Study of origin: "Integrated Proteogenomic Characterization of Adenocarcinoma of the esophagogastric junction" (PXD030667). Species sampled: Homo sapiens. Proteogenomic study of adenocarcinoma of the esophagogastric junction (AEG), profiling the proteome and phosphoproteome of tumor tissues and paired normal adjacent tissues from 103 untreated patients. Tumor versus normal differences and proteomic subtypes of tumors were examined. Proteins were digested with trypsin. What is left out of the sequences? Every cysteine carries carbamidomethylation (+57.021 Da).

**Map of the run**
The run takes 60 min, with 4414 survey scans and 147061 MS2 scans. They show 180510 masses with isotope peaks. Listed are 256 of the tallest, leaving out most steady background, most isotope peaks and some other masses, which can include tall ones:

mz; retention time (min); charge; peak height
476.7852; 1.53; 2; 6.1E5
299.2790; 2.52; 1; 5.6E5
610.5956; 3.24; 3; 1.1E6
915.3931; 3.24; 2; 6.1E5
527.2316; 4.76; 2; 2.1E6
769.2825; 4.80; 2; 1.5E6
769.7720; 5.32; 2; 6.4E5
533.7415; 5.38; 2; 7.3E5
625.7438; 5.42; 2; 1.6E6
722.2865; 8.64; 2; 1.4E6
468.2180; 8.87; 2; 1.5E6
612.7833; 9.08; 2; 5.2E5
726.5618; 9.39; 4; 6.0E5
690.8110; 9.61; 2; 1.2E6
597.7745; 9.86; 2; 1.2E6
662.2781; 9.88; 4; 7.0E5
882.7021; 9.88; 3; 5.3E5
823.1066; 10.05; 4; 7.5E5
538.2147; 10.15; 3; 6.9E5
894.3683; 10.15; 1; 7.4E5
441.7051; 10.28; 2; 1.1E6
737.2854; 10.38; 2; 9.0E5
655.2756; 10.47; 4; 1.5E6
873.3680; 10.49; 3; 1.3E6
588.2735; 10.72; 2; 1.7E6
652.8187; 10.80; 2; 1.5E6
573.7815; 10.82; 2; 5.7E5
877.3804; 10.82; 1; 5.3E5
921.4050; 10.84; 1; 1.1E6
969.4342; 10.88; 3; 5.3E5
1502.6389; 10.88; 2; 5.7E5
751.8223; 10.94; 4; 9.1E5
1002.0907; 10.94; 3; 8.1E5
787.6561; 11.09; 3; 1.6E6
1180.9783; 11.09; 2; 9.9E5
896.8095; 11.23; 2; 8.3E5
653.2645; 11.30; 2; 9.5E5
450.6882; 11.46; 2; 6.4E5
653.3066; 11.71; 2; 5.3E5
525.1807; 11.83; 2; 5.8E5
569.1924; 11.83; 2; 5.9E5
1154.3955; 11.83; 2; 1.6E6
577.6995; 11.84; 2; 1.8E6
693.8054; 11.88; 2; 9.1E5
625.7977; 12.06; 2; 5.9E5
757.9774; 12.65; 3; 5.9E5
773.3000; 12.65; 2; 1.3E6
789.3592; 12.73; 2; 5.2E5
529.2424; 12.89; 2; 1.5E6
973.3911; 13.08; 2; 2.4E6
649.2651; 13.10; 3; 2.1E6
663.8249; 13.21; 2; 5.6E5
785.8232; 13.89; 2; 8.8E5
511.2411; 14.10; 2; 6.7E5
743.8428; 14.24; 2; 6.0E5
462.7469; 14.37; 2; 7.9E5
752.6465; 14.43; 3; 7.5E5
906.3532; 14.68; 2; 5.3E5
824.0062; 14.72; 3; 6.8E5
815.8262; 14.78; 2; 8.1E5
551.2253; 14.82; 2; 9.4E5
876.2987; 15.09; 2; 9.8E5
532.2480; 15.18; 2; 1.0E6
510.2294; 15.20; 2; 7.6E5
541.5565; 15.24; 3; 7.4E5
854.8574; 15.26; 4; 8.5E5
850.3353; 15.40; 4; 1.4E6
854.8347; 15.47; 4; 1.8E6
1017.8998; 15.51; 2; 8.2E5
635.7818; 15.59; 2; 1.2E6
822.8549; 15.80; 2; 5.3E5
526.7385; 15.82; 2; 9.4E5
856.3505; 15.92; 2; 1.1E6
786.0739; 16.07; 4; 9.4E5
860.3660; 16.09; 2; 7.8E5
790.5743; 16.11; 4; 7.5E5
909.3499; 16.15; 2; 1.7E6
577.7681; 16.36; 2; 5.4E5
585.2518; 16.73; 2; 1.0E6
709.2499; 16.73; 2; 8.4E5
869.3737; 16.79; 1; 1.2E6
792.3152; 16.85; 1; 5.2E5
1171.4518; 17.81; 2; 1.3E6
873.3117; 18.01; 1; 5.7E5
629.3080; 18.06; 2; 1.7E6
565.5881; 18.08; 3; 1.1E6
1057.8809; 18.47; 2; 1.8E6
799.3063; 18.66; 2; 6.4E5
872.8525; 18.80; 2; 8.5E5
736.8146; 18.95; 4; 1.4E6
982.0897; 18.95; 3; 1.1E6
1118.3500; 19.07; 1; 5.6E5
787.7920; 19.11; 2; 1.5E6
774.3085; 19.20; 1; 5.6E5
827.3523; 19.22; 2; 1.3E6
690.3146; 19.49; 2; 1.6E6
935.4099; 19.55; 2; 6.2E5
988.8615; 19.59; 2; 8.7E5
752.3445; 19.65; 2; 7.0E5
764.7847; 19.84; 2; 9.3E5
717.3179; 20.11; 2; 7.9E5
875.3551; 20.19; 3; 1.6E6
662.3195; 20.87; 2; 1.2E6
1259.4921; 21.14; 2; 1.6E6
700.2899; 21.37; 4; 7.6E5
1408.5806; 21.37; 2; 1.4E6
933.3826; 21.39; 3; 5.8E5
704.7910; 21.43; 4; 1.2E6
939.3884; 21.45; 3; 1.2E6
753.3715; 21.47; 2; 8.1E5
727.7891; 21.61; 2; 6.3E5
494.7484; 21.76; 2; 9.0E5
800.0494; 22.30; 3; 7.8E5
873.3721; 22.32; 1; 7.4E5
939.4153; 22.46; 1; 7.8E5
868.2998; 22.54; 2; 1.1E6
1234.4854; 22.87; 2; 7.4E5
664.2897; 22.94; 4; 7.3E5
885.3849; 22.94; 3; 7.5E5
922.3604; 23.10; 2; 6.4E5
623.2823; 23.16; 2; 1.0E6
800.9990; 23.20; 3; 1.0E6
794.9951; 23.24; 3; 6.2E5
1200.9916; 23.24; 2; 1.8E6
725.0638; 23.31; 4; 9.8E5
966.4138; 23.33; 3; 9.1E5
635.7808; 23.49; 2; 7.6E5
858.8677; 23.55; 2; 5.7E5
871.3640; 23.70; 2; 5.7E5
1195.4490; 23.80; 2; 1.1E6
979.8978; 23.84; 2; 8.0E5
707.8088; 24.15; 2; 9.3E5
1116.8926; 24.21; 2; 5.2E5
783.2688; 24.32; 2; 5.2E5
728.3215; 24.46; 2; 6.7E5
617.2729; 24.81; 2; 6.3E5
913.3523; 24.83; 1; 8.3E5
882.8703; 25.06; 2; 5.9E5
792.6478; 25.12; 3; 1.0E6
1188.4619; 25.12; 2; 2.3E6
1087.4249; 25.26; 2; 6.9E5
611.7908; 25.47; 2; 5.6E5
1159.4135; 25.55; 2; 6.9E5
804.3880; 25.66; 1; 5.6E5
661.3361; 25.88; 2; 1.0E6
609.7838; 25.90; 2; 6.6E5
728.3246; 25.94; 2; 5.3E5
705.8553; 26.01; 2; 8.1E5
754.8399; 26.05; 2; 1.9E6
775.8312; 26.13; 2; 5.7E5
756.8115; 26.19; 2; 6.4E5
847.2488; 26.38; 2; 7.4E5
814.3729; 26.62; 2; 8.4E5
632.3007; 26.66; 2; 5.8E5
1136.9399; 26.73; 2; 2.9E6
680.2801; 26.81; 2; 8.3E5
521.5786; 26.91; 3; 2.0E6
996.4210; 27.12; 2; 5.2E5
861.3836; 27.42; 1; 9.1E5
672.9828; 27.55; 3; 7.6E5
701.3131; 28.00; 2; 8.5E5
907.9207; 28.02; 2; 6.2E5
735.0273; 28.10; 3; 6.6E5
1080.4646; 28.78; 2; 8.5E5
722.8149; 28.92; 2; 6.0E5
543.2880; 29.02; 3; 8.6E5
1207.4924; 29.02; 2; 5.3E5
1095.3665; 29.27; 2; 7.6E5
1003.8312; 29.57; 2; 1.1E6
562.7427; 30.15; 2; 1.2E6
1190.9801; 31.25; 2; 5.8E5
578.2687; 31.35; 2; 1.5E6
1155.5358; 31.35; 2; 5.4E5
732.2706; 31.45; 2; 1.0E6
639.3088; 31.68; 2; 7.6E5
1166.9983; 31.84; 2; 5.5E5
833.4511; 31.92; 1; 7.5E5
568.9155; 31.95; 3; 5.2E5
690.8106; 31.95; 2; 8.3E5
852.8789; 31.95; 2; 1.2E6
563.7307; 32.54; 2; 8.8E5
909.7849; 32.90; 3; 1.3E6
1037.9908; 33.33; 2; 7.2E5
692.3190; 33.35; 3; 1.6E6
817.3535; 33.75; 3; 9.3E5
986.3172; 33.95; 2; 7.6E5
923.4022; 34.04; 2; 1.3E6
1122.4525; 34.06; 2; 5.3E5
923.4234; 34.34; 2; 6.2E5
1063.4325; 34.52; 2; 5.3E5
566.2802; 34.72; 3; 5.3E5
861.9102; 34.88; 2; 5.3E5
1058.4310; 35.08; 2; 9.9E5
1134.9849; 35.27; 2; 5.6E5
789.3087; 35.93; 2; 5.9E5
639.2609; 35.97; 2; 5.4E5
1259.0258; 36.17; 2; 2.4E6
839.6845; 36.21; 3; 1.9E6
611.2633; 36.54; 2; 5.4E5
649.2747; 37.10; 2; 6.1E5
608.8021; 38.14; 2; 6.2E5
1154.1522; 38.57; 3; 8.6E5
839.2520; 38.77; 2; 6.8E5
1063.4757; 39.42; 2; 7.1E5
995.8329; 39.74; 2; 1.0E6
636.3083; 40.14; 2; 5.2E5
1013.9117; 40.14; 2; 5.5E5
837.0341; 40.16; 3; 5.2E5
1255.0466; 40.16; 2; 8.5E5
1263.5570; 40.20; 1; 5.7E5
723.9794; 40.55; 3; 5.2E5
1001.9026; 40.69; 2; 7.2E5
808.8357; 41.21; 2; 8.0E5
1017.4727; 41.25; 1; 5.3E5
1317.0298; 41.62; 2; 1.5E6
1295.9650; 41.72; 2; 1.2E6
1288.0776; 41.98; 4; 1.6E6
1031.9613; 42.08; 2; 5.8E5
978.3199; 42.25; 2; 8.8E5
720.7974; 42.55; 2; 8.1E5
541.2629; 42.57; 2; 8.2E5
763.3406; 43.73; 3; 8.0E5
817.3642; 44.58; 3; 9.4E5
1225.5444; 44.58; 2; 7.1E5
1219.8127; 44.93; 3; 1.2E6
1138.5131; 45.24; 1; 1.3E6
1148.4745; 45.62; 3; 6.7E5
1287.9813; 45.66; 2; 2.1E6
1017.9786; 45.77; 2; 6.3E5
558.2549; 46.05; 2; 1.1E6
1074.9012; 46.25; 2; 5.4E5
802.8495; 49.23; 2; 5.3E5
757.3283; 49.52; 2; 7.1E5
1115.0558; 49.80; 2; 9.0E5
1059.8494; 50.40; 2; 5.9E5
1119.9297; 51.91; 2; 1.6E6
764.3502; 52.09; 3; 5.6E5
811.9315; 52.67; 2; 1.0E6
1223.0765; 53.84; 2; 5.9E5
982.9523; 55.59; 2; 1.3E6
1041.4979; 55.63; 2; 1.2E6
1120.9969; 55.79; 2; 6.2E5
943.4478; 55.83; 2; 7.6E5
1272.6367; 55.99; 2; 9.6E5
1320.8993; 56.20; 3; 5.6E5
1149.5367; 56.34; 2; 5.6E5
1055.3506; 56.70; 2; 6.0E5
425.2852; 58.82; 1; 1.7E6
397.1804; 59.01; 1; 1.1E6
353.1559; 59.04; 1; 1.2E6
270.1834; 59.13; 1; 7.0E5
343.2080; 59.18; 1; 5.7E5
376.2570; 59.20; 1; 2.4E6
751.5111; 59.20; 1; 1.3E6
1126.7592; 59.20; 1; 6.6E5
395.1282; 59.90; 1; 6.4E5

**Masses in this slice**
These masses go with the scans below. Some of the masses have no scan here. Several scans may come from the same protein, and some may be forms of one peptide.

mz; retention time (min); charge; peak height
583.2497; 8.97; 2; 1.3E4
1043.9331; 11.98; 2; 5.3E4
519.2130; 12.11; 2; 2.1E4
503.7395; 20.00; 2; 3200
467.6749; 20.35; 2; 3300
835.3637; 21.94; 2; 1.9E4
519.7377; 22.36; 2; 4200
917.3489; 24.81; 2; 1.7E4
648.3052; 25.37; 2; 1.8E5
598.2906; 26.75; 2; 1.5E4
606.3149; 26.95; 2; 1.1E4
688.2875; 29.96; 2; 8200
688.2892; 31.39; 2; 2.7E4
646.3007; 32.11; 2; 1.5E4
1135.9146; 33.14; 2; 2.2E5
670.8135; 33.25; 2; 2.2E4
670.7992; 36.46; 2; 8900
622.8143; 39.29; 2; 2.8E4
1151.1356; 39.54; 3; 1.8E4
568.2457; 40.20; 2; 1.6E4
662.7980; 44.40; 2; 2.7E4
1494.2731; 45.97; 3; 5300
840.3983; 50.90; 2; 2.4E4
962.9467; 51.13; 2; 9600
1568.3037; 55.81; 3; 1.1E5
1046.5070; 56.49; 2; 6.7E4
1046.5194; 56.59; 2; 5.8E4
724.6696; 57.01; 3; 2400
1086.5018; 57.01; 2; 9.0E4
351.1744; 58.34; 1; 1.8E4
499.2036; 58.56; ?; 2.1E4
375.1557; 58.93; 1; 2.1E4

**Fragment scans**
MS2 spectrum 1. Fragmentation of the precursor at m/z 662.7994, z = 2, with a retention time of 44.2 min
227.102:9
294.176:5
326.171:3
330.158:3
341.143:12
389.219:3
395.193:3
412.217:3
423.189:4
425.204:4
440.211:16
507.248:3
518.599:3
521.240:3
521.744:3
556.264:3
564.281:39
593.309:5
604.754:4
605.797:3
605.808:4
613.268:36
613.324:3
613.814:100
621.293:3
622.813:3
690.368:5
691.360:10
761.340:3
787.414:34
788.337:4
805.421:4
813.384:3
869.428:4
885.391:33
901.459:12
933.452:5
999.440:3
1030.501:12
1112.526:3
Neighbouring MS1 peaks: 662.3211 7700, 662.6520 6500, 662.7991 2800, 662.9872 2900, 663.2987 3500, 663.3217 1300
Candidate peptides: {"VPENPPS(+79.97)MVFK": 0.99}
Assignments: 227.102 int. PE, 294.176 y2, 326.171 b3, 341.143 int. PEN, 412.217 a4, 423.189 b4-NH3, 440.211 b4, 564.281 y10-H3PO4++, 593.309 y5-H3PO4, 604.754 y10-NH3++, 613.268 y10++, 613.814 parent-H3PO4++, 690.368 y6-H3PO4, 787.414 y7-H3PO4, 788.337 y6, 885.391 y7, 901.459 y8-H3PO4, 933.452 b9-H3PO4, 999.440 y8, 1030.501 y9-H3PO4

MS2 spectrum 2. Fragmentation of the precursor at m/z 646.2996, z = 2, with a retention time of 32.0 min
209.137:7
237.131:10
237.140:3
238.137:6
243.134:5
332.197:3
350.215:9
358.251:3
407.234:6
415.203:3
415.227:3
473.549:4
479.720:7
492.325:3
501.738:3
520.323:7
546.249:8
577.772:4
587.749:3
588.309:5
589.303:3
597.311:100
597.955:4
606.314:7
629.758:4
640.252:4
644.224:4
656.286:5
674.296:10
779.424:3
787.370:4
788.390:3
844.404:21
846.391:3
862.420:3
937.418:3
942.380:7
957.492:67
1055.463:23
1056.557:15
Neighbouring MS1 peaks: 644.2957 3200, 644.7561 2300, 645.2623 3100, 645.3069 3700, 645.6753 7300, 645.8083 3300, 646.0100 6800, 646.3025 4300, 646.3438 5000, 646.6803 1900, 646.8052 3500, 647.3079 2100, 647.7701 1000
Candidate peptides: {"HVIGLQMGS(+79.97)NR": 0.99}
Assignments: 209.137 a2, 237.131 b2, 350.215 b3, 407.234 b4, 415.203 y4-H3PO4, 492.325 a5, 520.323 b5, 546.249 y5-H3PO4, 577.772 y10++, 597.311 parent-H3PO4++, 644.224 y5, 674.296 y6-H3PO4, 779.424 b7, 787.370 y7-H3PO4, 844.404 y8-H3PO4, 942.380 y8, 957.492 y9-H3PO4, 1055.463 y9, 1056.557 y10-H3PO4

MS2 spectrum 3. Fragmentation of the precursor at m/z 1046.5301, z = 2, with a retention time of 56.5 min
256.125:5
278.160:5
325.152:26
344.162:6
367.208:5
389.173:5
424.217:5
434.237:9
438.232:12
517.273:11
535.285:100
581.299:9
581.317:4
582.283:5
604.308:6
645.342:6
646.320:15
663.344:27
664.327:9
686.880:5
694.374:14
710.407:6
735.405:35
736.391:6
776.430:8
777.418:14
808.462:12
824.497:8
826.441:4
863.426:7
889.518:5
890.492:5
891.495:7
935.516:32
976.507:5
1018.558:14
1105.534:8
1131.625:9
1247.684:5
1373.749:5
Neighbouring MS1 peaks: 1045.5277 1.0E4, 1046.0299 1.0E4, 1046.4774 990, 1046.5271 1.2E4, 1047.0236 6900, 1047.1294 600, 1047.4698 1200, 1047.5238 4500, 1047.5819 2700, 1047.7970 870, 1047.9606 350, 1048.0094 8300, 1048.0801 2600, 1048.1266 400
Candidate peptides: {"(+42.01)-AAAS(+79.97)VTPPGSLELLQPGFSK": 0.60, "(+42.01)-AAASVT(+79.97)PPGSLELLQPGFSK": 0.35}
Too few site-determining ions to place the modification firmly.
Assignments under the best match: 256.125 b3, 325.152 b4-H3PO4, 424.217 b5-H3PO4, 438.232 y4, 517.273 y5-H2O, 535.285 y5, 645.342 y6-H2O, 646.320 y6-NH3, 663.344 y6, 686.880 y13++, 735.405 y14++, 776.430 y7, 777.418 y15-NH3++, 826.441 y16-H2O++, 863.426 b10-H3PO4, 889.518 y8, 976.507 b11-H3PO4, 1018.558 y9, 1105.534 b12-H3PO4, 1131.625 y10

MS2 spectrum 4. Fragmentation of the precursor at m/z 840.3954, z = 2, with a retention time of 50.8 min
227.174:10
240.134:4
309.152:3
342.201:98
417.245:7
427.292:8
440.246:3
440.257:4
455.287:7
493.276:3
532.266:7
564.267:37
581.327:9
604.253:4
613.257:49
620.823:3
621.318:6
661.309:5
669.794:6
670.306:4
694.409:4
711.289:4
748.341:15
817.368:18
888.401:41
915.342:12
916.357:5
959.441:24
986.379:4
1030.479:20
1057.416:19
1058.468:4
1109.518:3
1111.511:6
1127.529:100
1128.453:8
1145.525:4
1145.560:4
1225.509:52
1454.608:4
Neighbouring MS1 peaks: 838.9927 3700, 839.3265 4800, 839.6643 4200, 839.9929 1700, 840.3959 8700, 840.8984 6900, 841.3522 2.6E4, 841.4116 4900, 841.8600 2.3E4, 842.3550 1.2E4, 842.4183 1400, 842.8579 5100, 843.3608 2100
Candidate peptides: {"LLDLPAAAS(+79.97)SEDIER": 0.98}
Assignments: 227.174 b2, 240.134 int. PAA, 342.201 b3, 417.245 y3, 427.292 a4, 455.287 b4, 532.266 y4, 564.267 y11-H3PO4++, 604.253 y11-H2O++, 613.257 y11++, 661.309 y5, 669.794 y12++, 694.409 b7, 748.341 y6, 817.368 y7-H3PO4, 888.401 y8-H3PO4, 915.342 y7, 959.441 y9-H3PO4, 986.379 y8, 1030.479 y10-H3PO4, 1057.416 y9, 1127.529 y11-H3PO4, 1128.453 y10, 1225.509 y11

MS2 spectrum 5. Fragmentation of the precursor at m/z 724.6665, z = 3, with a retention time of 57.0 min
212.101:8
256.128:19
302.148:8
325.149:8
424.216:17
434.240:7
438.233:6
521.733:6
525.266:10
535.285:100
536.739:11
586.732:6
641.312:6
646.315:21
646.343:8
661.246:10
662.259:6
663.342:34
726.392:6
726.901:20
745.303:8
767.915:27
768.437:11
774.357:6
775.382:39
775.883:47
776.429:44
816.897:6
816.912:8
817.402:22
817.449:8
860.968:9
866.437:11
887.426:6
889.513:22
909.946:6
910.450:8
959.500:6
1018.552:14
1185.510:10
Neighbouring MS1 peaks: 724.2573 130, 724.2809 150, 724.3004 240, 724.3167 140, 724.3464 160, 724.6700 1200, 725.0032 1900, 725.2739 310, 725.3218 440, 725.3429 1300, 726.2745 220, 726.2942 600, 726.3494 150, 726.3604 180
Candidate peptides: {"(+42.01)-AAASVT(+79.97)PPGS(+79.97)LELLQPGFSK": 0.75, "(+42.01)-AAAS(+79.97)VTPPGS(+79.97)LELLQPGFSK": 0.25}
Too few site-determining ions to place the modification firmly.
Assignments under the best match: 256.128 b3, 302.148 int. PGF, 325.149 b4-H2O, 424.216 b5-H2O, 438.233 y4, 525.266 b6-H3PO4, 535.285 y5, 641.312 y11-NH3++, 646.315 y6-NH3, 663.342 y6, 726.392 y14-H3PO4++, 775.382 y14++, 775.883 y14++ isotope, 776.429 y7, 866.437 y16-H3PO4++, 889.513 y8, 909.946 y17-H3PO4++, 910.450 y17-H3PO4++ isotope, 1018.552 y9, 1185.510 b12-H3PO4

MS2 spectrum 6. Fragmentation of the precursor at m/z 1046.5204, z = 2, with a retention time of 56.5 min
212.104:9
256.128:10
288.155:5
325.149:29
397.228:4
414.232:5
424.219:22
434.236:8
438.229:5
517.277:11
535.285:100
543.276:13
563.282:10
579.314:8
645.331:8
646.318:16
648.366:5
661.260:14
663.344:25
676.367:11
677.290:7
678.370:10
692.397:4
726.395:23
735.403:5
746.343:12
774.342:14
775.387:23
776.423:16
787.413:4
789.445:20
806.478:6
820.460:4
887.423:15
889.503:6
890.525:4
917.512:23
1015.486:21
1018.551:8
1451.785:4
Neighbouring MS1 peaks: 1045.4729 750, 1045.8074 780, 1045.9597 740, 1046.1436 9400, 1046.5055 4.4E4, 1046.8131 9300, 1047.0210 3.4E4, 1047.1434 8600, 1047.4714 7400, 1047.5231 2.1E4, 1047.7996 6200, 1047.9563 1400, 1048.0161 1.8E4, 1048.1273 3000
Candidate peptides: {"(+42.01)-AAASVTPPGS(+79.97)LELLQPGFSK": 0.90}
Assignments: 256.128 b3, 288.155 int. SVT, 325.149 b4-H2O, 424.219 b5-H2O, 438.229 y4, 517.277 y5-H2O, 535.285 y5, 543.276 b6, 645.331 y6-H2O, 646.318 y6-NH3, 661.260 int. PPGS(+79.97)LE, 663.344 y6, 677.290 int. PGS(+79.97)LEL, 726.395 y14-H3PO4++, 775.387 y14++, 776.423 y7, 889.503 y8, 1018.551 y9, 1451.785 y14-H3PO4

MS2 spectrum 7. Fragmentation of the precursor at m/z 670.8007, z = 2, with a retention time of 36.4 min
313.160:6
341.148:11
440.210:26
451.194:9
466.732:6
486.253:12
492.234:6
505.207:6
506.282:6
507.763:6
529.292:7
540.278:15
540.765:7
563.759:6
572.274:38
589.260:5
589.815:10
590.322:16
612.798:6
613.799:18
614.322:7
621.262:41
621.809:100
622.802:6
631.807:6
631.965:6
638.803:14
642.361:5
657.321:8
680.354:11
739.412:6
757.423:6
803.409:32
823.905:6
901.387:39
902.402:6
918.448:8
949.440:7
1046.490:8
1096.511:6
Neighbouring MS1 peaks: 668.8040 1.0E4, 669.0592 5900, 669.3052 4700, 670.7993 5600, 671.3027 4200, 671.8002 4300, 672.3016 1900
Compared with scan 1, this peptide measures about 16.00 Da heavier. The peaks in common include that scan's b4. Shifted by that mass, divided by the ion's charge: scan 1's y7 to 901.387, y10++ to 621.262.
Candidate peptides: {"VPENPPS(+79.97)M(+15.99)VFK": 0.99}
Assignments: 440.210 b4, 451.194 y7++, 540.278 y4, 572.274 y10-H3PO4++, 589.260 y10-CH4SO++, 621.262 y10++, 621.809 parent-H3PO4++, 803.409 y7-H3PO4, 901.387 y7, 949.440 b9-H3PO4, 1046.490 y9-H3PO4, 1096.511 b10-H3PO4

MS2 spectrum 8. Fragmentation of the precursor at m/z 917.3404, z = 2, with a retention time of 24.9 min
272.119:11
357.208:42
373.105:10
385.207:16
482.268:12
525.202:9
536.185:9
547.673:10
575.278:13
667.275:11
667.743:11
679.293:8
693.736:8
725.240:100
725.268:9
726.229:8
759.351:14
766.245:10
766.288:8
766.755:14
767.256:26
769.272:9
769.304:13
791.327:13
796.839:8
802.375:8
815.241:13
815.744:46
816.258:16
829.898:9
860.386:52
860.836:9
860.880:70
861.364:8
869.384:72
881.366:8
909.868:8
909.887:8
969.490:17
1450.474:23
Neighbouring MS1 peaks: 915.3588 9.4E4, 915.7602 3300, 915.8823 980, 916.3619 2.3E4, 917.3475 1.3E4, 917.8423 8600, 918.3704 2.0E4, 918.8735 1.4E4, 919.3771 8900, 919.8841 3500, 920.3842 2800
Candidate peptides: {"VDGIPNDSSDS(+79.97)EM(+15.99)EDK": 0.25, "VDGIPNDSS(+79.97)DSEM(+15.99)EDK": 0.15, "VDGIPNDS(+79.97)SDSEM(+15.99)EDK": 0.15, "other": 0.45}
Too few site-determining ions to place the modification firmly.
Assignments under the best match: 272.119 b3, 385.207 b4, 482.268 b5, 725.240 y12++, 816.258 y6-H2O

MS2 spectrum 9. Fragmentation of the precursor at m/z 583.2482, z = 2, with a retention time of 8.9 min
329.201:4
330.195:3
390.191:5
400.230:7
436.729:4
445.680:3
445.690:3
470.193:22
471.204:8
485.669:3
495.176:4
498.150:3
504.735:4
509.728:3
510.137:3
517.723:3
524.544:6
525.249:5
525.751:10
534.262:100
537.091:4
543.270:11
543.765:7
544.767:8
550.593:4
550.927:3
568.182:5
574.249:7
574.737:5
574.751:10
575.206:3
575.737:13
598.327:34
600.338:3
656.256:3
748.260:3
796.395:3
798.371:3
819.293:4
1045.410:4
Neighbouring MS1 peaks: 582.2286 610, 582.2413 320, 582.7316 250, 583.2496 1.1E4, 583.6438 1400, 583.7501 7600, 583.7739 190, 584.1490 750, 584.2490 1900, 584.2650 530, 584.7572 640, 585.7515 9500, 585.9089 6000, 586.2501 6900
Candidate peptides: {"RDES(+79.97)PTAGPR": 0.90}
Assignments: 400.230 y4, 470.193 b4-H3PO4, 534.262 parent-H3PO4++, 568.182 b4, 574.249 parent-H2O++, 574.737 parent-NH3++, 598.327 y6, 748.260 b6-H2O, 796.395 y8-H3PO4, 819.293 b7-H2O

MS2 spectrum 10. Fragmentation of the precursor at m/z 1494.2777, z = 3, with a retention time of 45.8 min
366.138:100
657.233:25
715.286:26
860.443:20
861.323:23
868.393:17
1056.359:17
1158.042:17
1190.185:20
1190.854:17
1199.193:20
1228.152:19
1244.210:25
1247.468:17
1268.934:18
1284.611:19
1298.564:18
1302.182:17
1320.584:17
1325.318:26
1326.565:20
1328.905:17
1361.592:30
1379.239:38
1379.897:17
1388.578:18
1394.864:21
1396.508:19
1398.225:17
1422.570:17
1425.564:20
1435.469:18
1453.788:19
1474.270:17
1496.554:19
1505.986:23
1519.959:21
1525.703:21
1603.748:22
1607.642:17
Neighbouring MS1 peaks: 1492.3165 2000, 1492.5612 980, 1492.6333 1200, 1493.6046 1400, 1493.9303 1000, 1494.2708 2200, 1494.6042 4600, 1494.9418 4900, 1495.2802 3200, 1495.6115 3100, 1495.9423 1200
Candidate peptides: no peptide assigned

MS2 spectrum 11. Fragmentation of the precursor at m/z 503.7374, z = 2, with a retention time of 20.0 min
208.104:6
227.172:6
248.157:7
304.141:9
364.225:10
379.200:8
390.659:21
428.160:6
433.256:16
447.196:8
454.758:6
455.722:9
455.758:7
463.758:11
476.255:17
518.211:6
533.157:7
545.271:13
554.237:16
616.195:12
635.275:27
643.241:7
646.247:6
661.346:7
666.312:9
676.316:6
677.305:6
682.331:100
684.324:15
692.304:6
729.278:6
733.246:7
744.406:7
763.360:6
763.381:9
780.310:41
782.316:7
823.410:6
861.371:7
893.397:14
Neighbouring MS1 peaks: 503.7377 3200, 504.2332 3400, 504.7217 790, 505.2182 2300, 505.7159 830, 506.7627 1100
Candidate peptides: {"LLHS(+79.97)PMTK": 0.99}
Assignments: 227.172 b2, 248.157 y2, 379.200 y3, 390.659 y6++, 433.256 b4-H3PO4, 447.196 y7++, 454.758 parent-H3PO4++, 476.255 y4, 533.157 int. HS(+79.97)PM, 545.271 y5-H3PO4, 643.241 y5, 661.346 b6-H3PO4, 682.331 y6-H3PO4, 780.310 y6, 893.397 y7

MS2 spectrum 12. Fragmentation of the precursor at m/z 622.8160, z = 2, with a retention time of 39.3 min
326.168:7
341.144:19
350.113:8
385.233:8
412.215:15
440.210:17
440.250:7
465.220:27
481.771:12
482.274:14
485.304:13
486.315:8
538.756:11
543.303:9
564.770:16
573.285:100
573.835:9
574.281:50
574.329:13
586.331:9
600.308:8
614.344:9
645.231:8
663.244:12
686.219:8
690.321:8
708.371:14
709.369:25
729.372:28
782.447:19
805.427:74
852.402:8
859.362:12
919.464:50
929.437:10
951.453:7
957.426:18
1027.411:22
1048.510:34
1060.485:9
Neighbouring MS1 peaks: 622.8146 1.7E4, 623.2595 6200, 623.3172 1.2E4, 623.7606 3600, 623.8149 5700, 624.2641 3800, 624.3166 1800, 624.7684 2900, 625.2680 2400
Relative to scan 1, the neutral mass is about 79.97 Da lighter. The peaks in common include scan 1's b3 and b4. Moved by the same mass, divided by the ion's charge: scan 1's y6 to 708.371, y7 to 805.427, y8 to 919.464, y10++ to 573.285.
Candidate peptides: {"VPENPPSMVFK": 0.99}
Assignments: 326.168 b3, 341.144 int. PEN, 412.215 a4, 440.210 b4, 564.770 y10-NH3++, 573.285 y10++, 708.371 y6, 805.427 y7, 852.402 b8, 919.464 y8, 951.453 b9, 1048.510 y9

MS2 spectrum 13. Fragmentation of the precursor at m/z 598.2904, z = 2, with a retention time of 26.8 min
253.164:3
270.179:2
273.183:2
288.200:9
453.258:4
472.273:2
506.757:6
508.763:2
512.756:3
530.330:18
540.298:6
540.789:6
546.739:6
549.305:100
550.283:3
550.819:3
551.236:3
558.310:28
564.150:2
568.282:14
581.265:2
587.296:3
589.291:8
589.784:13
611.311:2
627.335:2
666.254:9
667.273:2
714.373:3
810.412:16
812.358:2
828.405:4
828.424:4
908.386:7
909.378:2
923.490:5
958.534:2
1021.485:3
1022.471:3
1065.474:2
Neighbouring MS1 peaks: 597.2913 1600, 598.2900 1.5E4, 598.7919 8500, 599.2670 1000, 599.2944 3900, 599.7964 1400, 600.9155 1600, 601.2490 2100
Candidate peptides: {"LRNS(+79.97)DIELR": 0.99}
Assignments: 253.164 b2-NH3, 288.200 y2, 453.258 b4-H3PO4, 530.330 y4, 549.305 parent-H3PO4++, 551.236 b4, 568.282 b5-H3PO4, 589.291 parent-H2O++, 589.784 parent-NH3++, 627.335 y5-H2O, 666.254 b5, 714.373 y6-H3PO4, 810.412 b7-H3PO4, 812.358 y6, 828.424 y7-H3PO4, 908.386 b7, 909.378 y7-NH3, 923.490 b8-H3PO4, 1021.485 b8, 1065.474 y8-NH3

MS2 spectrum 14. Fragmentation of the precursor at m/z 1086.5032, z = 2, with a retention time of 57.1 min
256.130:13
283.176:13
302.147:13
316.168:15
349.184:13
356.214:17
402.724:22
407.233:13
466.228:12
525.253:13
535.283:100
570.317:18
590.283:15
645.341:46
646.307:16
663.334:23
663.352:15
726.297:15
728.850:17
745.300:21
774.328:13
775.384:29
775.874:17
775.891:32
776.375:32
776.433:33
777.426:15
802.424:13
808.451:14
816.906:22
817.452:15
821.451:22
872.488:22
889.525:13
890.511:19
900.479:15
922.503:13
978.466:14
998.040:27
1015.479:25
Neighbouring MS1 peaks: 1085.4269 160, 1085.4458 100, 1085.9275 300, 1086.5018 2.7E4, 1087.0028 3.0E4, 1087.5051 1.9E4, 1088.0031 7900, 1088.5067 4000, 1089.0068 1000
Against scan 6, this peptide measures about 79.97 Da heavier. The peaks in common include that scan's b3, y5, y6, y7 and y14++.
Candidate peptides: {"(+42.01)-AAASVT(+79.97)PPGS(+79.97)LELLQPGFSK": 0.85, "other": 0.15}
Assignments: 256.130 b3, 535.283 y5, 645.341 y6-H2O, 646.307 y6-NH3, 663.352 y6, 775.384 y14++, 775.891 y14++ isotope, 776.433 y7, 816.906 y15-H3PO4++, 872.488 y8-NH3, 889.525 y8

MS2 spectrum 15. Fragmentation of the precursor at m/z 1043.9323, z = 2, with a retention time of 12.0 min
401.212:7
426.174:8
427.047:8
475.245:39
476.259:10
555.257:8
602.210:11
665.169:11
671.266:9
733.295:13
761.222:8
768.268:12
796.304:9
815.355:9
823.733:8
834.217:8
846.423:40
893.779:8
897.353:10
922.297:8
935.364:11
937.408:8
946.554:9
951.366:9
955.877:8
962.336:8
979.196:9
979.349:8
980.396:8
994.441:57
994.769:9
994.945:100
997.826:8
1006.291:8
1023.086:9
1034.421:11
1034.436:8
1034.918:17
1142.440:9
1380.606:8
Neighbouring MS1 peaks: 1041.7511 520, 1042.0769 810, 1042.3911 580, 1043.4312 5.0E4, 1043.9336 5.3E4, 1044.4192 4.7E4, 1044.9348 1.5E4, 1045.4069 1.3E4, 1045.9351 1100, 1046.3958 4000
Candidate peptides: not identified

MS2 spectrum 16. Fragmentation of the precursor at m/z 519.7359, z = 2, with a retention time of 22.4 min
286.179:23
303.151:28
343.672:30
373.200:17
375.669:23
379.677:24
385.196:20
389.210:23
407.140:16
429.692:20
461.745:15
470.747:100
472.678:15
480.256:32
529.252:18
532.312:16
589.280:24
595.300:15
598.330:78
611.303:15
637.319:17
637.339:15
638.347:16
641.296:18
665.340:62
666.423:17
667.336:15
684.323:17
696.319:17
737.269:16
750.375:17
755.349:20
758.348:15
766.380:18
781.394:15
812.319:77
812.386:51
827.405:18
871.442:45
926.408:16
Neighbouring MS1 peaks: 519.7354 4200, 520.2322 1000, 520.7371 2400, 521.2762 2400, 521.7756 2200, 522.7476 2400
Candidate peptides: none found

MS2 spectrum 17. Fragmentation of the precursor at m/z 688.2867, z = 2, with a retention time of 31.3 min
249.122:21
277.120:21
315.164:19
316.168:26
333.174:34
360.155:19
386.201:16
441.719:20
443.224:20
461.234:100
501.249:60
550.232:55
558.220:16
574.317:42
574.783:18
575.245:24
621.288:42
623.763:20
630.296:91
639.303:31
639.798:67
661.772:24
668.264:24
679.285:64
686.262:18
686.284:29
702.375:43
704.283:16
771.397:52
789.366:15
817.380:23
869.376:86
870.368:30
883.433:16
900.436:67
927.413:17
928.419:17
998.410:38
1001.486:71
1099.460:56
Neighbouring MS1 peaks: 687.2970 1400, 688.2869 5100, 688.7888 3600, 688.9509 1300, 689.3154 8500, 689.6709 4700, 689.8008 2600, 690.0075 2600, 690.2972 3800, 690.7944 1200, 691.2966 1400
Candidate peptides: {"EFTES(+79.97)QLQEGK": 0.99}
Assignments: 249.122 a2, 277.120 b2, 315.164 y3-H2O, 333.174 y3, 360.155 b3-H2O, 386.201 y7-H3PO4++, 443.224 y4-H2O, 461.234 y4, 501.249 y9-H3PO4++, 550.232 y9++, 574.317 y5, 574.783 y10-H3PO4++, 623.763 y10++, 639.303 parent-H3PO4++, 679.285 parent-H2O++, 702.375 y6, 704.283 b6-H3PO4, 771.397 y7-H3PO4, 817.380 b7-H3PO4, 869.376 y7, 900.436 y8-H3PO4, 998.410 y8, 1001.486 y9-H3PO4, 1099.460 y9

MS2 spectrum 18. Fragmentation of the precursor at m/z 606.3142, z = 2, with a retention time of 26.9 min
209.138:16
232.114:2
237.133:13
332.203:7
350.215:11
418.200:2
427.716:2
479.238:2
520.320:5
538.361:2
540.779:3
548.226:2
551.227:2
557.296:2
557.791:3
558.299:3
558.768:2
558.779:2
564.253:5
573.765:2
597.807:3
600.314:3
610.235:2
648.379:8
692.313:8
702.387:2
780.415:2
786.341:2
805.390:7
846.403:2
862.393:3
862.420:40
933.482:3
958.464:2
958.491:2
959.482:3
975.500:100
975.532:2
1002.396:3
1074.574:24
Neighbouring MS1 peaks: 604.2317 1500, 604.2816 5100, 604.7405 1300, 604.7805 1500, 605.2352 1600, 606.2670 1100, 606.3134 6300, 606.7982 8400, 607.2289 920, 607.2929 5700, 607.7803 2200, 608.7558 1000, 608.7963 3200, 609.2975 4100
Against scan 2, the neutral mass is about 79.97 Da lighter. Shared peaks include that scan's b2, b3 and b5. Shifted by that mass: that scan's y5 to 564.253, y8 to 862.420, y9 to 975.500.
Candidate peptides: {"HVIGLQMGSNR": 0.99}
Assignments: 209.138 a2, 237.133 b2, 332.203 b3-H2O, 350.215 b3, 520.320 b5, 564.253 y5, 597.807 parent-NH3++, 648.379 b6, 692.313 y6, 805.390 y7, 862.420 y8, 958.464 y9-NH3, 975.500 y9, 1074.574 y10

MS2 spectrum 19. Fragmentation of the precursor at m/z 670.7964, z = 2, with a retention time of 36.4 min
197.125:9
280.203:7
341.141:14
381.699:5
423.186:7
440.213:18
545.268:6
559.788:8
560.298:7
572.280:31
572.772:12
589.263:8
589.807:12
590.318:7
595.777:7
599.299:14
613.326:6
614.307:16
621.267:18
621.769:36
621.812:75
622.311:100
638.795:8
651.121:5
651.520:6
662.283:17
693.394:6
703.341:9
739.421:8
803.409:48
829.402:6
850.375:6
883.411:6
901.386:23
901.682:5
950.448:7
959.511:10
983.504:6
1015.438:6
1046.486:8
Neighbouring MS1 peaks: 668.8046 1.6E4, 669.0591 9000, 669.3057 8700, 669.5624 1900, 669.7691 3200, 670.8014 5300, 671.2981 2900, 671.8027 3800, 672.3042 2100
Same precursor as scan 7 and at about the same time. Shared peaks include scan 7's b4, y7 and y10++.
Candidate peptides: {"VPENPPS(+79.97)M(+15.99)VFK": 0.99}
Assignments: 197.125 b2, 423.186 b4-NH3, 440.213 b4, 572.280 y10-H3PO4++, 589.263 y10-CH4SO++, 621.267 y10++, 621.812 parent-H3PO4++, 622.311 parent-H3PO4++ isotope, 662.283 parent-NH3++, 703.341 b7-H3PO4, 803.409 y7-H3PO4, 850.375 b8-H3PO4, 901.386 y7, 1015.438 y8, 1046.486 y9-H3PO4

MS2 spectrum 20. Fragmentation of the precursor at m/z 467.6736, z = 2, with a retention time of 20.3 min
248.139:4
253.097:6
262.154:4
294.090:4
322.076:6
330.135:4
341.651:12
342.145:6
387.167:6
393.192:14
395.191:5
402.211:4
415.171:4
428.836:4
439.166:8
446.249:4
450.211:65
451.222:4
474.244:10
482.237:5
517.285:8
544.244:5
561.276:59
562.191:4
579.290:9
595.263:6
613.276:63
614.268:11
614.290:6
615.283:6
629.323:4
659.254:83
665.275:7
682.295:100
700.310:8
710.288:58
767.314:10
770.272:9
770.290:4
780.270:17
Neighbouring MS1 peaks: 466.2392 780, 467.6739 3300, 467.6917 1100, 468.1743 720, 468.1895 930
Candidate peptides: {"GPS(+79.97)YGMSR": 0.99}
Assignments: 262.154 y2, 294.090 a3, 322.076 b3, 341.651 y6-H3PO4++, 387.167 b4-H3PO4, 393.192 y3, 439.166 y7++, 450.211 y4, 595.263 y5-H2O, 613.276 y5, 682.295 y6-H3PO4, 780.270 y6

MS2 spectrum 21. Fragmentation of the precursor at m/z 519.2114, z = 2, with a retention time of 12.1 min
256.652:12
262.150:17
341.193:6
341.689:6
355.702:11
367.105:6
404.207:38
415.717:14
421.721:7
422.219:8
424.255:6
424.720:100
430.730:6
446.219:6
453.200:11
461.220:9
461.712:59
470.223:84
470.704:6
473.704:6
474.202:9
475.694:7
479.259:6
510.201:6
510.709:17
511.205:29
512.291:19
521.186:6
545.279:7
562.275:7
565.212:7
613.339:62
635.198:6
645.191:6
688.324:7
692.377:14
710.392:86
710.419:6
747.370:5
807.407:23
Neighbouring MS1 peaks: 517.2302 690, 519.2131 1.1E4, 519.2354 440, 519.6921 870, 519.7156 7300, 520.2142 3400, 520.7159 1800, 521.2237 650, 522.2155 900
Candidate peptides: {"CS(+79.97)PTHISR": 0.99}
Assignments: 256.652 y4++, 262.150 y2, 355.702 y6++, 470.223 parent-H3PO4++, 512.291 y4, 565.212 b5-H3PO4, 613.339 y5, 692.377 y6-H2O, 710.392 y6

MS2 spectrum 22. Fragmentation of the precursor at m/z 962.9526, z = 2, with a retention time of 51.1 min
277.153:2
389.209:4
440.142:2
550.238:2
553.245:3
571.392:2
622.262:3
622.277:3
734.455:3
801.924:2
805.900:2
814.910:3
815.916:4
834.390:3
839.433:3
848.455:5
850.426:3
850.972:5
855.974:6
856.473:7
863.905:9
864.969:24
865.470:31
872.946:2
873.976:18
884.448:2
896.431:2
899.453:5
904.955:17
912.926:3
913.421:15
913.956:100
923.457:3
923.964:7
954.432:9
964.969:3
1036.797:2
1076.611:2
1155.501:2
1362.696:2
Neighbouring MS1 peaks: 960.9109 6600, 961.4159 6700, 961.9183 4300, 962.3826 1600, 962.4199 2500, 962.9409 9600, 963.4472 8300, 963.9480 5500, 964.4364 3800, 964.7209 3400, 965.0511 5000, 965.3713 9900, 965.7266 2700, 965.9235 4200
Candidate peptides: {"KRTS(+79.97)S(+79.97)EDNLYLAVLR": 0.55, "KRT(+79.97)SS(+79.97)EDNLYLAVLR": 0.25, "KRT(+79.97)S(+79.97)SEDNLYLAVLR": 0.10}
Too few site-determining ions to place the modification firmly.
Assignments under the best match: 553.245 b4, 571.392 y5, 622.277 b5-H3PO4, 734.455 y6, 913.956 parent-H3PO4++, 954.432 parent-NH3++, 1076.611 y9

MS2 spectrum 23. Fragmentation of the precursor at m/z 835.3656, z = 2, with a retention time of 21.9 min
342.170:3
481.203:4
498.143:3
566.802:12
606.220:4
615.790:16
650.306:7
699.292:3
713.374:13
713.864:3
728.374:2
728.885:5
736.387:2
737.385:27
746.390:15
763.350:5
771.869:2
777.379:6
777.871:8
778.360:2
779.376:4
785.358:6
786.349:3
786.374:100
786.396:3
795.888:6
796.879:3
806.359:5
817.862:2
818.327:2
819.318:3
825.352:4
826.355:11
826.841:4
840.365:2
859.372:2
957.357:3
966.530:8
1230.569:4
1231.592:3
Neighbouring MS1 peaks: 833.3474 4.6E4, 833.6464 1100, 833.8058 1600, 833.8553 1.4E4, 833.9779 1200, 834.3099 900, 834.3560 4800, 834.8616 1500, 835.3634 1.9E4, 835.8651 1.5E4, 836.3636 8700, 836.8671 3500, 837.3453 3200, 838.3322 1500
Candidate peptides: {"GSKS(+79.97)PS(+79.97)PRPNMPVR": 0.90}
Assignments: 566.802 y10-H3PO4++, 606.220 b6-H3PO4, 615.790 y10++, 650.306 y11-H3PO4++, 699.292 y11++, 713.374 y6, 786.374 parent-H3PO4++, 826.355 parent-H2O++, 859.372 b8-H3PO4, 957.357 b8, 966.530 y8, 1230.569 y10

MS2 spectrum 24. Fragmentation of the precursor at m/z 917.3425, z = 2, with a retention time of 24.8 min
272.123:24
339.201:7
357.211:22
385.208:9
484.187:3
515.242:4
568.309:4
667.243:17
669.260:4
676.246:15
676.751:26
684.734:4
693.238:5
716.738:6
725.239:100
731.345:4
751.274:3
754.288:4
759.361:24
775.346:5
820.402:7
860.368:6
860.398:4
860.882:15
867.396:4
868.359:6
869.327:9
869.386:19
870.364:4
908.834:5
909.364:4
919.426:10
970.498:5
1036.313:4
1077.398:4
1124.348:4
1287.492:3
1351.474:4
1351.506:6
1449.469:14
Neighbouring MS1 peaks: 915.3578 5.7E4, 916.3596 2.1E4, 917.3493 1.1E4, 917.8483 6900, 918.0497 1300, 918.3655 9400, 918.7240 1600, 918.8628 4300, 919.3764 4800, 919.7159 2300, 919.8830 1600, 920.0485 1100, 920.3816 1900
Candidate peptides: {"VDGIPNDSS(+79.97)DSEM(+15.99)EDK": 0.75, "VDGIPNDS(+79.97)SDSEM(+15.99)EDK": 0.10}
Too few site-determining ions to place the modification firmly.
Assignments under the best match: 272.123 b3, 357.211 a4, 385.208 b4, 676.246 y12-H3PO4++, 693.238 y12-CH4SO++, 725.239 y12++, 754.288 y6, 908.834 parent-NH3++, 1036.313 y8, 1449.469 y12

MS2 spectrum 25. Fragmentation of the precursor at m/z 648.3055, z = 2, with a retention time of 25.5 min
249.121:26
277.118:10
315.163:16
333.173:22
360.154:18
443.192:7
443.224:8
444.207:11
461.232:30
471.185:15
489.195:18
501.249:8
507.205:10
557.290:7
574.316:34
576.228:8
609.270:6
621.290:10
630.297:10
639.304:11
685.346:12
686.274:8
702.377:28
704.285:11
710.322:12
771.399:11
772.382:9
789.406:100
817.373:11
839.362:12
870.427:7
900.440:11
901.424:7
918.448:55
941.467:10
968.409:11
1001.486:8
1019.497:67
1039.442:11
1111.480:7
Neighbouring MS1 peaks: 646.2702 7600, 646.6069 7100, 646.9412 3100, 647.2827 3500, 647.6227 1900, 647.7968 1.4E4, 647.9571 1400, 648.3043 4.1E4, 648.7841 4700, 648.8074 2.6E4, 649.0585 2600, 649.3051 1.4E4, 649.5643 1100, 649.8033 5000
Relative to scan 17, this peptide measures about 79.96 Da lighter. The peaks in common include scan 17's b2, y3, y4, y5 and y6. Moved by the same mass: that scan's y7 to 789.406, y8 to 918.448, y9 to 1019.497.
Candidate peptides: {"EFTESQLQEGK": 0.99}
Assignments: 249.121 a2, 277.118 b2, 315.163 y3-H2O, 333.173 y3, 360.154 b3-H2O, 443.224 y4-H2O, 444.207 y4-NH3, 461.232 y4, 489.195 b4-H2O, 501.249 y9-H2O++, 507.205 b4, 557.290 y5-NH3, 574.316 y5, 576.228 b5-H2O, 639.304 parent-H2O++, 685.346 y6-NH3, 702.377 y6, 704.285 b6-H2O, 771.399 y7-H2O, 772.382 y7-NH3, 789.406 y7, 817.373 b7-H2O, 900.440 y8-H2O, 901.424 y8-NH3, 918.448 y8, 1001.486 y9-H2O, 1019.497 y9

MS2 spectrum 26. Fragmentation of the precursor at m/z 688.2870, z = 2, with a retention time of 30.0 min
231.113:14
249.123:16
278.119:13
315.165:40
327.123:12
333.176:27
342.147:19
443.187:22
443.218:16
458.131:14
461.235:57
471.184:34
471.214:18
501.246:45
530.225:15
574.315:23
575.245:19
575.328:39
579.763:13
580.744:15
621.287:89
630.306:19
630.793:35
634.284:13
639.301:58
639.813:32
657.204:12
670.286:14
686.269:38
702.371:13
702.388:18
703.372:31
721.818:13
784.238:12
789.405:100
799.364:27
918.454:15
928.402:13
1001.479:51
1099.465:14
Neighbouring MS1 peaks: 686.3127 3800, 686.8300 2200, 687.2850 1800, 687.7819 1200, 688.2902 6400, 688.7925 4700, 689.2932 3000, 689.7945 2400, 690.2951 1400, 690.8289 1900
Same precursor as scan 17. A modification may sit on another residue here, which would move the fragments between the two sites. The peaks in common include that scan's y3, y4, y5, y6 and y9.
Candidate peptides: {"EFT(+79.97)ESQLQEGK": 0.99}
Assignments: 249.123 a2, 315.165 y3-H2O, 333.176 y3, 443.218 y4-H2O, 458.131 b3, 461.235 y4, 501.246 y9-H3PO4++, 574.315 y5, 639.301 parent-H3PO4++, 702.371 y6, 789.405 y7, 918.454 y8, 1001.479 y9-H3PO4, 1099.465 y9

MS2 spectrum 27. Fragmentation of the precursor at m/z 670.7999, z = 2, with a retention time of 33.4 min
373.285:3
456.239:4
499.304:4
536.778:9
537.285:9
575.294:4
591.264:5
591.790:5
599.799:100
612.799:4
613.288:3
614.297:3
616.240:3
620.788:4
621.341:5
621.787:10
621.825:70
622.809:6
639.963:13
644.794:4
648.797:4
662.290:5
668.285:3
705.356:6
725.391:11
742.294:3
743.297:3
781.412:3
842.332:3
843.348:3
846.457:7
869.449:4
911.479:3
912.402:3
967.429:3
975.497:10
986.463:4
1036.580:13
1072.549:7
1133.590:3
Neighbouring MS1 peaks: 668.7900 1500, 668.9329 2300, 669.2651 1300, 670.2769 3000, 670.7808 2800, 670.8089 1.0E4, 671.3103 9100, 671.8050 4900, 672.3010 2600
Candidate peptides: {"TS(+79.97)PENETELIK": 0.75, "T(+79.97)SPENETELIK": 0.15}
Too few site-determining ions to place the modification firmly.
Assignments under the best match: 536.778 y9++, 537.285 y9++ isotope, 662.290 parent-NH3++, 846.457 y7, 975.497 y8, 1072.549 y9

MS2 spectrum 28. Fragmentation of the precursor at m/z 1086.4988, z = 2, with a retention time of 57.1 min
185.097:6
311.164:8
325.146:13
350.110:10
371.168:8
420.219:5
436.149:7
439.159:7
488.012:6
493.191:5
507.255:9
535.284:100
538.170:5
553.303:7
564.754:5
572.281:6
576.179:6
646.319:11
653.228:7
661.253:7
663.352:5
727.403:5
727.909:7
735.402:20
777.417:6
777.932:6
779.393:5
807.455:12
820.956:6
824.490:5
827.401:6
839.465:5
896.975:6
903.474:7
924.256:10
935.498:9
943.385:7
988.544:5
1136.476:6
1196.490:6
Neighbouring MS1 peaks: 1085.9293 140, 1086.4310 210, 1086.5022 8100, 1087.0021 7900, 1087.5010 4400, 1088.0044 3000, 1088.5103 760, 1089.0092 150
Candidate peptides: {"(+42.01)-AAAS(+79.97)VT(+79.97)PPGSLELLQPGFSK": 0.85, "other": 0.15}
Assignments: 325.146 b4-H3PO4, 420.219 y4-H2O, 535.284 y5, 646.319 y6-NH3, 663.352 y6, 735.402 y14++, 943.385 b10-H3PO4

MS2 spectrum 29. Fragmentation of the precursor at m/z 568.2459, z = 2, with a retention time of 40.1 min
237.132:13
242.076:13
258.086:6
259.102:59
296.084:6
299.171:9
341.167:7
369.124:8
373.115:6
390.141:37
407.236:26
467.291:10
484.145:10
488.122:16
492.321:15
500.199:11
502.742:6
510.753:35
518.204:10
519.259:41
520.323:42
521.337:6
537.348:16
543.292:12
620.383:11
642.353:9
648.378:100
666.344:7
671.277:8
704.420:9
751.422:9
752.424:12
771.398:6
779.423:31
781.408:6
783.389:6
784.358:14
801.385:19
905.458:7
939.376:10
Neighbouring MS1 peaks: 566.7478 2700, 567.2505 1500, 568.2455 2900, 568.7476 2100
Compared with scan 2, the neutral mass is about 156.11 Da lighter. Shared peaks include that scan's b2, b4, b5 and b7. Shifted by that mass: that scan's y5 to 488.122 (y4 here).
Candidate peptides: {"HVIGLQMGS(+79.97)N": 0.99}
Assignments: 237.132 b2, 259.102 y3-H3PO4, 299.171 int. GLQ, 390.141 y4-H3PO4, 407.236 b4, 488.122 y4, 518.204 y5-H3PO4, 519.259 parent-H3PO4++, 520.323 b5, 620.383 a6, 648.378 b6, 751.422 a7, 779.423 b7, 801.385 y8-H3PO4, 905.458 b9-H3PO4

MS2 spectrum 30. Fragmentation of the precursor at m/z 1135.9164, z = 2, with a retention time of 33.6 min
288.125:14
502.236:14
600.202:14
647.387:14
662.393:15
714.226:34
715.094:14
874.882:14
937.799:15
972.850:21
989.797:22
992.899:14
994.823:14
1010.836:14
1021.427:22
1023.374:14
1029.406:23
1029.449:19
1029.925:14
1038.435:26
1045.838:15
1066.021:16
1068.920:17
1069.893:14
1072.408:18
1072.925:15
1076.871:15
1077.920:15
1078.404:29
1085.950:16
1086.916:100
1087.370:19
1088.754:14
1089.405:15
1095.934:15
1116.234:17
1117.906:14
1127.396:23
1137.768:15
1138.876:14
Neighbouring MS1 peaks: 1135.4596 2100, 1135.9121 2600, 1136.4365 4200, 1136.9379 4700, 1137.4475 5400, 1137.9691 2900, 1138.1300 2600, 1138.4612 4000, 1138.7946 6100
Candidate peptides: unknown

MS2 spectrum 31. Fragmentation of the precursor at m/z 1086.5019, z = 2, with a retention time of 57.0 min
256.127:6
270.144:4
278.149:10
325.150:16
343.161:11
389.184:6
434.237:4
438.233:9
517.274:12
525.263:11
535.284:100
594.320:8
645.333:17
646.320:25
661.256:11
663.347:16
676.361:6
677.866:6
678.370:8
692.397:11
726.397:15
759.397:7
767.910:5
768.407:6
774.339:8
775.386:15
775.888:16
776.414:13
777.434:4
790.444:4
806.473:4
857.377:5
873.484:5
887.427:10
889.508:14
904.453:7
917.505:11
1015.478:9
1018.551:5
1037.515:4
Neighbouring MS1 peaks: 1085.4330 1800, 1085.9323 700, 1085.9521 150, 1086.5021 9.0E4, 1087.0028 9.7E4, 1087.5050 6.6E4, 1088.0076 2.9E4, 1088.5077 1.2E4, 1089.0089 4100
The same precursor as scan 14 and at about the same time. Recurring here: that scan's b3, y5, y6, y8 and y14++.
Candidate peptides: {"(+42.01)-AAASVT(+79.97)PPGS(+79.97)LELLQPGFSK": 0.85, "other": 0.15}
Assignments: 256.127 b3, 325.150 b4-H2O, 343.161 b4, 438.233 y4, 517.274 y5-H2O, 525.263 b6-H3PO4, 535.284 y5, 645.333 y6-H2O, 646.320 y6-NH3, 661.256 int. PPGS(+79.97)LE, 663.347 y6, 677.866 y13-H3PO4++, 678.370 y13-H3PO4++ isotope, 726.397 y14-H3PO4++, 759.397 y7-NH3, 775.386 y14++, 775.888 y14++ isotope, 857.377 y15-NH3++, 889.508 y8, 1018.551 y9, 1037.515 parent-H3PO4++

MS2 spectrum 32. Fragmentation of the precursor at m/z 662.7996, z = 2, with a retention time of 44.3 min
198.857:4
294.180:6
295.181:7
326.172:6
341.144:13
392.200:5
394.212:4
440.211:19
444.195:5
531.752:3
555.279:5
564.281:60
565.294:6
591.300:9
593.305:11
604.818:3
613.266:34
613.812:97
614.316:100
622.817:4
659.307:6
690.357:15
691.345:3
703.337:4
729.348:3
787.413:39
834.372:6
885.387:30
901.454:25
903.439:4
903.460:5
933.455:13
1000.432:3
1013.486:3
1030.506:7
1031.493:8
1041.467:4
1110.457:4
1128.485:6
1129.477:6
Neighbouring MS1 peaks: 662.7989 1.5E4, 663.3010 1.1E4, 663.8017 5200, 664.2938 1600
Same precursor as scan 1 and at about the same time. The peaks in common include that scan's b3, b4, y2, y7 and y10++.
Candidate peptides: {"VPENPPS(+79.97)MVFK": 0.99}
Assignments: 294.180 y2, 326.172 b3, 341.144 int. PEN, 394.212 y7-H3PO4++, 440.211 b4, 564.281 y10-H3PO4++, 593.305 y5-H3PO4, 613.266 y10++, 613.812 parent-H3PO4++, 614.316 parent-H3PO4++ isotope, 690.357 y6-H3PO4, 703.337 b7-H3PO4, 787.413 y7-H3PO4, 834.372 b8-H3PO4, 885.387 y7, 901.454 y8-H3PO4, 933.455 b9-H3PO4, 1030.506 y9-H3PO4, 1110.457 y9-H2O, 1128.485 y9

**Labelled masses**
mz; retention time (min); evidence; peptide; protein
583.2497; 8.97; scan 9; RDES(+79.97)PTAGPR; NFATC1
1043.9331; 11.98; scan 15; no label; -
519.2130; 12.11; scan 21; CS(+79.97)PTHISR; ATP11B
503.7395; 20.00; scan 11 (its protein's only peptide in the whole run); LLHS(+79.97)PMTK; GNL3L (rests on one peptide)
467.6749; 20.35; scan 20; GPS(+79.97)YGMSR; TAGLN
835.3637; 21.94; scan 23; GSKS(+79.97)PS(+79.97)PRPNMPVR; YTHDC2
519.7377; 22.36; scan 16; no label; -
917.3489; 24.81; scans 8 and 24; VDGIPNDSS(+79.97)DSEM(+15.99)EDK (site uncertain); YTHDC2
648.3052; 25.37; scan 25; EFTESQLQEGK; TAGLN
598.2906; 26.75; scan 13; LRNS(+79.97)DIELR; NFATC1 (or a close relative)
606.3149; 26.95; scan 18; HVIGLQMGSNR; TAGLN
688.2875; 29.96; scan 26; EFT(+79.97)ESQLQEGK; TAGLN
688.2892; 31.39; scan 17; EFTES(+79.97)QLQEGK; TAGLN
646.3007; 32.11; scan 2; HVIGLQMGS(+79.97)NR; TAGLN
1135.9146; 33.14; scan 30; no label; -
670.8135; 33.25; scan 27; TS(+79.97)PENETELIK (site uncertain); ATP11B
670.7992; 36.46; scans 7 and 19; VPENPPS(+79.97)M(+15.99)VFK; TAGLN
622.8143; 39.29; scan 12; VPENPPSMVFK; TAGLN
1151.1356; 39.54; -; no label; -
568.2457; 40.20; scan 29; HVIGLQMGS(+79.97)N; TAGLN
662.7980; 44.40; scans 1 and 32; VPENPPS(+79.97)MVFK; TAGLN
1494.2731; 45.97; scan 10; no label; -
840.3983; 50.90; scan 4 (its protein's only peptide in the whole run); LLDLPAAAS(+79.97)SEDIER; GAL (rests on one peptide)
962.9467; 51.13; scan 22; KRTS(+79.97)S(+79.97)EDNLYLAVLR (site uncertain); PLEC
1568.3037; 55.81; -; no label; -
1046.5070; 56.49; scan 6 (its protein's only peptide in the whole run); (+42.01)-AAASVTPPGS(+79.97)LELLQPGFSK; TRAF2 (rests on one peptide)
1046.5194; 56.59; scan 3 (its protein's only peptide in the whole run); (+42.01)-AAAS(+79.97)VTPPGSLELLQPGFSK (site uncertain); TRAF2 (rests on one peptide)
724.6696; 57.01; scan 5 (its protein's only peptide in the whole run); (+42.01)-AAASVT(+79.97)PPGS(+79.97)LELLQPGFSK (site uncertain); TRAF2 (rests on one peptide)
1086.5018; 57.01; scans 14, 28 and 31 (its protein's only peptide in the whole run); (+42.01)-AAAS(+79.97)VT(+79.97)PPGSLELLQPGFSK; TRAF2 (rests on one peptide)
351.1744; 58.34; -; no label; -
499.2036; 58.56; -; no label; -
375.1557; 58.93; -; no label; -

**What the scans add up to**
- Scans 1, 2, 7, 12, 17, 18, 19, 20, 25, 26, 29 and 32: 5 peptides of Transgelin (TAGLN, Q01995). These scans cover residues 5-12, 79-89 and 162-183 of its 201 residues.
- Scans 9 and 13: 2 peptides of Nuclear factor of activated T-cells, cytoplasmic 1 (NFATC1, O95644). These scans cover residues 539-547 and 884-893 of its 943 residues. 1 of the peptides could also come from a close relative.
- Scans 21 and 27: 2 peptides of Phospholipid-transporting ATPase IF (ATP11B, Q9Y2G3). These scans cover residues 473-483 and 1144-1151 of its 1177 residues.
- Scans 23 and 24: 2 peptides of 3'-5' RNA helicase YTHDC2 (YTHDC2, Q9H6S0). These scans cover residues 1082-1097 and 1276-1289 of its 1430 residues. Scan 8 may belong here too.